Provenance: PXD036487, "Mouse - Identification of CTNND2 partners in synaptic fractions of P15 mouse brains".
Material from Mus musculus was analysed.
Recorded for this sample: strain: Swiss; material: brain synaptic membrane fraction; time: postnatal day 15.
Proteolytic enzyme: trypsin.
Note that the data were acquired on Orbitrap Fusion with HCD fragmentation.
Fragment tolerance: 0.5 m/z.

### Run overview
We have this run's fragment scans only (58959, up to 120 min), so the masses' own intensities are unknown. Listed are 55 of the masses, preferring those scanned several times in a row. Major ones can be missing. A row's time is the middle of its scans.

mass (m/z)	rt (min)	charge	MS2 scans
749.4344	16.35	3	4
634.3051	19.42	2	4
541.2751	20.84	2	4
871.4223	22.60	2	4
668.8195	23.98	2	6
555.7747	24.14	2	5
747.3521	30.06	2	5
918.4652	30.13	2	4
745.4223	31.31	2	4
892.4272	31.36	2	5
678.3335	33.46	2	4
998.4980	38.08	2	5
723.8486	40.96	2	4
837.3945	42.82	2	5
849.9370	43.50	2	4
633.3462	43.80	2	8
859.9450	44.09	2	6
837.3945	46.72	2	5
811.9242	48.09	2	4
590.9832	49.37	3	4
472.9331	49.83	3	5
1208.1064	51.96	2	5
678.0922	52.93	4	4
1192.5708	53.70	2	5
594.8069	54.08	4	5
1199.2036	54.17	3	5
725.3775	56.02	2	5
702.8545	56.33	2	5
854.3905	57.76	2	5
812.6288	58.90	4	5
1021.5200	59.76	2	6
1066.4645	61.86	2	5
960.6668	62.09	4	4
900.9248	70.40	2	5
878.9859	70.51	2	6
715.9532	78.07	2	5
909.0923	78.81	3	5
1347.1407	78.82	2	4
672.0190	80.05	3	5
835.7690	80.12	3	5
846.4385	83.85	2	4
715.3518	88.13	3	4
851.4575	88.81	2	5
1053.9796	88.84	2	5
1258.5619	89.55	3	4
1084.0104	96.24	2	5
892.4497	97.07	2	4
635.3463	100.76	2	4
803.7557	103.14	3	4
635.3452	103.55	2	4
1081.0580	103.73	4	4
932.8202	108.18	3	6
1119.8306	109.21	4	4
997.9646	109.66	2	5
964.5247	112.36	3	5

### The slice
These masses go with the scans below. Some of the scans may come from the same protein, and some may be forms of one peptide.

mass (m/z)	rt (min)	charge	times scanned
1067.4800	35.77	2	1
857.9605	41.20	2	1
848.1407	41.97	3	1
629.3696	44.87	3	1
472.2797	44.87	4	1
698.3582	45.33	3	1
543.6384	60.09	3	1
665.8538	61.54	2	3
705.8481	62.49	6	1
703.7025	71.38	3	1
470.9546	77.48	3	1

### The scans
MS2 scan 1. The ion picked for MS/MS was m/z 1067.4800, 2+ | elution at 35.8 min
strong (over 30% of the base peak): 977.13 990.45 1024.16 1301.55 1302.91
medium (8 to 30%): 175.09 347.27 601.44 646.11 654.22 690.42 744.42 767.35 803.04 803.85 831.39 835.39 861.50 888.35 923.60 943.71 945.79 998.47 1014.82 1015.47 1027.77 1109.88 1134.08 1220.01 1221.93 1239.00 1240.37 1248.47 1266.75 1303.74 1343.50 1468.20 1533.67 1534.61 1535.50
Top hit: AIDVMAPSSESSAPSHSMSSR - strong
From: Isoform 2 of Disks large-associated protein 4 (Dlgap4, B1AZP2-2)
Identified fragments: y1+ (175.09) | b6+ (601.44) | b8-H2O+ or y15++ (767.35) | y16++ (803.04) | y8+ (888.35) | b14+ (1343.50) | y15+ (1533.67)

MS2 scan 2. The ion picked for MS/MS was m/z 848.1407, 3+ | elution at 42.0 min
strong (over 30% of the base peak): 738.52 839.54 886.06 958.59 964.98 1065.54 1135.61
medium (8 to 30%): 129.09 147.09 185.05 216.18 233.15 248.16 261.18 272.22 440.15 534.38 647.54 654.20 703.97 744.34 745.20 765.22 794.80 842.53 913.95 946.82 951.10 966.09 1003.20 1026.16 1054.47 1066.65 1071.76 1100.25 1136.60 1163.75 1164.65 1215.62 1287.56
Top hit: TGLQHLAPAHPLGLPVANGPAKEPR via the M+1 peak - moderate
From: Diacylglycerol kinase iota (Dgki, D3YWQ0), if the peptide is right
Identified fragments: y2+ or b3+ (272.22) | b13++ (647.54) | b14++ (703.97) | b19-H2O++ (913.95) | y19++ (946.82) | y20++ (1003.20)

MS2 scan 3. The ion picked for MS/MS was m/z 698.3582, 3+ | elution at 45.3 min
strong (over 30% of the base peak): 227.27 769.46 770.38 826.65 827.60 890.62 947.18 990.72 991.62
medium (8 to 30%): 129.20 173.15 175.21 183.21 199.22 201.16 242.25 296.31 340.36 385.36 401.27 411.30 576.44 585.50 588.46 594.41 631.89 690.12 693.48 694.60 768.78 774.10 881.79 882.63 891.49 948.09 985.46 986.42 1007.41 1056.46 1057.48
Top hit: ISLQDYEGLHYDKDKLR - very strong
From: Diacylglycerol kinase iota (Dgki, D3YWQ0)
Identified fragments: a2+ (173.15) | y1+ (175.21) | b2-H2O+ (183.21) | b2+ (201.16) | b3-H2O+ (296.31) | y9-H2O++ (585.50) | y9++ (594.41) | y15+++ (631.89) | y12++ (768.78) | y13++ (826.65) | y14++ (890.62) | y15++ (947.18) | y16++ (990.72)

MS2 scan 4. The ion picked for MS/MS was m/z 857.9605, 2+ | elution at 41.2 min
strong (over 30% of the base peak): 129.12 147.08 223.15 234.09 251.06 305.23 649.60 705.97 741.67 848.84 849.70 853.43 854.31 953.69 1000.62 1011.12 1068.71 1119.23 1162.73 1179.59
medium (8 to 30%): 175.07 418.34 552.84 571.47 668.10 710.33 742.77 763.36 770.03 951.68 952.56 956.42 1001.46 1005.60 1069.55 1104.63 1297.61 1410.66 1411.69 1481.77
Top hit: IHDLALRADYEIASK - strong
From: Putative RNA-binding protein Luc7-like 1 (Luc7l, Q9CYI4)
Identified fragments: y1-H2O+ (129.12) | y1+ (147.08) | a2+ (223.15) | y2+ (234.09) | b2+ (251.06) | y3+ (305.23) | y4+ (418.34) | b12++ (705.97) | y6+ (710.33) | parent-H2O++ (848.84) | b9+ (1005.60) | b11+ (1297.61) | b12+ (1410.66) | b12+ 13C (1411.69) | b13+ (1481.77)

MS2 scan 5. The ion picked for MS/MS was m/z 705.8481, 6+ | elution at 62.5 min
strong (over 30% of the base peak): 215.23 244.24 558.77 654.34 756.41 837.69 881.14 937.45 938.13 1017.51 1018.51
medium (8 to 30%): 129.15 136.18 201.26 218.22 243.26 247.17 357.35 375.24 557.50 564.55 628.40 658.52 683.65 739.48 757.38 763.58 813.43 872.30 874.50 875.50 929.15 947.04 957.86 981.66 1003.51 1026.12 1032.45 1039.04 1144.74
Top hit: GLKDVDQIN[Deamidated]MDSTSSLHGSSLHRPSTELSMEDTTSILPK via the M+2 peak - weak; or GLKDVDQINMDSTSSLHGSSLHRPSTELSMEDTTSILPK via the M+3 peak - very weak; or GLKDVDQ[Deamidated]INMDSTSSLHGSSLHRPSTELSMEDTTSILPK via the M+2 peak - very weak
From: Isoform 2 of Protein FAM131B (Fam131b, Q3TY60-2)
Identified fragments, assuming the first: y1-H2O+ (129.15) | y2+ (244.24) | y3+ (357.35) | y5+ (557.50) | b10++ (558.77) | b6+ (628.40) | y6+ (658.52) | b7-NH3+ (739.48) | b7+ (756.41) | b7+ 13C (757.38) | y8+ (874.50) | y26+++ (937.45) | y9+ (1003.51)

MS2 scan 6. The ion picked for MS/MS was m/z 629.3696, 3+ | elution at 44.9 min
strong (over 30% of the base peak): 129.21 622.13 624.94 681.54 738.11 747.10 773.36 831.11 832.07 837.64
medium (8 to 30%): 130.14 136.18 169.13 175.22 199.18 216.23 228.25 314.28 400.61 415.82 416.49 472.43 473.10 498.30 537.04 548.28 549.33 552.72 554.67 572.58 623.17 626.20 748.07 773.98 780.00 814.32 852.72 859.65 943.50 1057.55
Top hit: RTLPKPHLEAIVENLR - strong
From: ATP-dependent 6-phosphofructokinase, liver type (Pfkl, P12382)
Identified fragments: a1+ (129.21) | y1+ (175.22) | b7++ (415.82) | y8++ or b8++ (472.43) | b9++ (537.04) | b10++ (572.58) | y7+ (814.32) | y8+ or b8+ (943.50)

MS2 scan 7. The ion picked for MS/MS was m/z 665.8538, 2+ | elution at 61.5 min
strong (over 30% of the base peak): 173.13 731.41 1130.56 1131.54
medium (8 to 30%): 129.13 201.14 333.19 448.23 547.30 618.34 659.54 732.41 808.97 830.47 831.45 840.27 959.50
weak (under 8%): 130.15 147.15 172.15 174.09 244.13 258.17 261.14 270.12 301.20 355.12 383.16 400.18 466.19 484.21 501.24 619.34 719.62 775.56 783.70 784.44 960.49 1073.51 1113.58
Top hit: TVGNEVIAVDWK - very strong
From: Isoform 2 of Protein FAM131B (Fam131b, Q3TY60-2)
Identified fragments: y1-H2O+ (129.13) | y1+ (147.15) | a2+ (173.13) | b2+ (201.14) | b3+ (258.17) | y2+ (333.19) | b4-NH3+ (355.12) | y3+ (448.23) | b5-NH3+ (484.21) | b5+ (501.24) | y4+ (547.30) | y5+ (618.34) | y5+ 13C (619.34) | y6+ (731.41) | y6+ 13C (732.41) | b8+ (784.44) | y7+ (830.47) | y7+ 13C (831.45) | y8+ (959.50) | y8+ 13C (960.49) | y9+ (1073.51) | y10-NH3+ (1113.58) | y10+ (1130.56) | y10+ 13C (1131.54)

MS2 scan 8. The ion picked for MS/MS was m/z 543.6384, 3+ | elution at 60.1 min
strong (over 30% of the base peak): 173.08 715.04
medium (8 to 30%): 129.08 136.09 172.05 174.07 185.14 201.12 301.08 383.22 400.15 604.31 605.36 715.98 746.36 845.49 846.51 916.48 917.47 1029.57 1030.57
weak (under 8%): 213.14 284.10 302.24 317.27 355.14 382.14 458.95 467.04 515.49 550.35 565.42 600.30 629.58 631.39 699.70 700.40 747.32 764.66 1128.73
Compared with scan 7, this peptide measures about 298.20 Da heavier. Recurring here: scan 7's b2+. Shifted by that mass: that scan's y2+ to 631.39 (y5+ here), y3+ to 746.36 (y6+ here), y4+ to 845.49 (y7+ here), y5+ to 916.48 (y8+ here), y6+ to 1029.57 (y9+ here).
Top hit: TVGNEVIAVDWKGLK - very strong
From: Isoform 2 of Protein FAM131B (Fam131b, Q3TY60-2)
Identified fragments: y1-H2O+ (129.08) | a2+ (173.08) | b2+ (201.12) | y3+ (317.27) | b4-NH3+ (355.14) | y8++ (458.95) | y9++ (515.49) | b6+ (600.30) | y11++ (629.58) | y5+ (631.39) | y13++ (715.04) | y6+ (746.36) | y6+ 13C (747.32) | y14++ (764.66) | y7+ (845.49) | y7+ 13C (846.51) | y8+ (916.48) | y8+ 13C (917.47) | y9+ (1029.57) | y9+ 13C (1030.57) | y10+ (1128.73)

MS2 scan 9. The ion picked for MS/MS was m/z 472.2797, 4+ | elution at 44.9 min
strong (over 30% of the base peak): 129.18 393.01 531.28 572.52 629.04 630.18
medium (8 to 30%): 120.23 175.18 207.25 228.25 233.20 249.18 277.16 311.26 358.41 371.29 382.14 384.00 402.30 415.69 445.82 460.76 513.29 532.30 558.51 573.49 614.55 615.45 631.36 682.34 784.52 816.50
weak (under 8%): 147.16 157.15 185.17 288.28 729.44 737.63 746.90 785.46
The same neutral mass as scan 6, in a different charge state and at about the same time. The peaks in common include scan 6's b7++, b10++ and y1+.
Top hit: RTLPKPHLEAIVENLR - very strong
From: ATP-dependent 6-phosphofructokinase, liver type (Pfkl, P12382)
Identified fragments: a1+ (129.18) | y1-H2O+ (157.15) | y1+ (175.18) | y2+ (288.28) | b9+++ (358.41) | b3+ (371.29) | b10+++ (382.14) | y3+ (402.30) | b7++ (415.69) | y4-H2O+ (513.29) | y4+ (531.28) | y4+ 13C (532.30) | b10++ (572.52) | b11++ (629.04)

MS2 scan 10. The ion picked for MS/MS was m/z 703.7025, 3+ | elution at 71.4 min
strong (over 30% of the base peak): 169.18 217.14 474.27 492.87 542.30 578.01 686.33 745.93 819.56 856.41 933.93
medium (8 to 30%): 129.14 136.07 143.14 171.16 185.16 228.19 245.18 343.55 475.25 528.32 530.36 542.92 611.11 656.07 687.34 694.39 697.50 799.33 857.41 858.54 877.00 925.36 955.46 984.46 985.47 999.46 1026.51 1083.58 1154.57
Top hit: AEQGRTPLMVAVGLPDPAMR - strong
From: Ankyrin repeat domain-containing protein 63 (Ankrd63, A2ARS0)
Identified fragments: y4+ (474.27) | y4+ 13C (475.25) | b9++ (492.87) | b5+ or b10++ (542.30) | b11++ (578.01) | b13++ (656.07) | y6+ (686.33) | y6+ 13C (687.34) | y7+ (799.33) | y8+ (856.41) | y8+ 13C (857.41) | y9+ (955.46) | b9+ (984.46) | b9+ 13C (985.47) | y10+ (1026.51) | b10+ (1083.58) | b11+ (1154.57)

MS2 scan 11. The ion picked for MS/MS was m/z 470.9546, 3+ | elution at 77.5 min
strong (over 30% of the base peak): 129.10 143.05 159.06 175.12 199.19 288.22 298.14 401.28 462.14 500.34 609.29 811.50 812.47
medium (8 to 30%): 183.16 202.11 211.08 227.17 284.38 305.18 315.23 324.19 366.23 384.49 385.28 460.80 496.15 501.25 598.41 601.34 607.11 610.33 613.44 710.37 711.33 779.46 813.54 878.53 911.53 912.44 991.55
Top hit: DGIWKPTLVILR - strong
From: Actin-related protein 2/3 complex subunit 1A (Arpc1a, Q9R0Q6)
Identified fragments: W immonium (159.06) | y1+ (175.12) | y2+ (288.22) | y3+ (401.28) | y4+ (500.34) | y4+ 13C (501.25) | y5+ (613.44) | y7+ (811.50) | y7+ 13C (812.47) | b8+ (911.53)

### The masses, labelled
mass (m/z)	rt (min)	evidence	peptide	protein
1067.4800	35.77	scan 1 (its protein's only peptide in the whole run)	AIDVMAPSSESSAPSHSMSSR	Dlgap4 (rests on one peptide)
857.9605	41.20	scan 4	IHDLALRADYEIASK	Luc7l
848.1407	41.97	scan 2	TGLQHLAPAHPLGLPVANGPAKEPR via the M+1 peak (uncertain)	Dgki, if the peptide is right
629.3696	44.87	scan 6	RTLPKPHLEAIVENLR	Pfkl
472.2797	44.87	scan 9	RTLPKPHLEAIVENLR	Pfkl
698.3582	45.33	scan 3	ISLQDYEGLHYDKDKLR	Dgki
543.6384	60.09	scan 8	TVGNEVIAVDWKGLK	Fam131b
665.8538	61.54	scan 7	TVGNEVIAVDWK	Fam131b
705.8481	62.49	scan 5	GLKDVDQIN[Deamidated]MDSTSSLHGSSLHRPSTELSMEDTTSILPK via the M+2 peak (uncertain)	Fam131b
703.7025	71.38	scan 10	AEQGRTPLMVAVGLPDPAMR	Ankrd63
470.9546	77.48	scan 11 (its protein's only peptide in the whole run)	DGIWKPTLVILR	Arpc1a (rests on one peptide)

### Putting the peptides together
- Scans 5, 7 and 8: 3 peptides of Isoform 2 of Protein FAM131B (Fam131b, Q3TY60-2). These scans cover residues 8-58 of its 348 residues.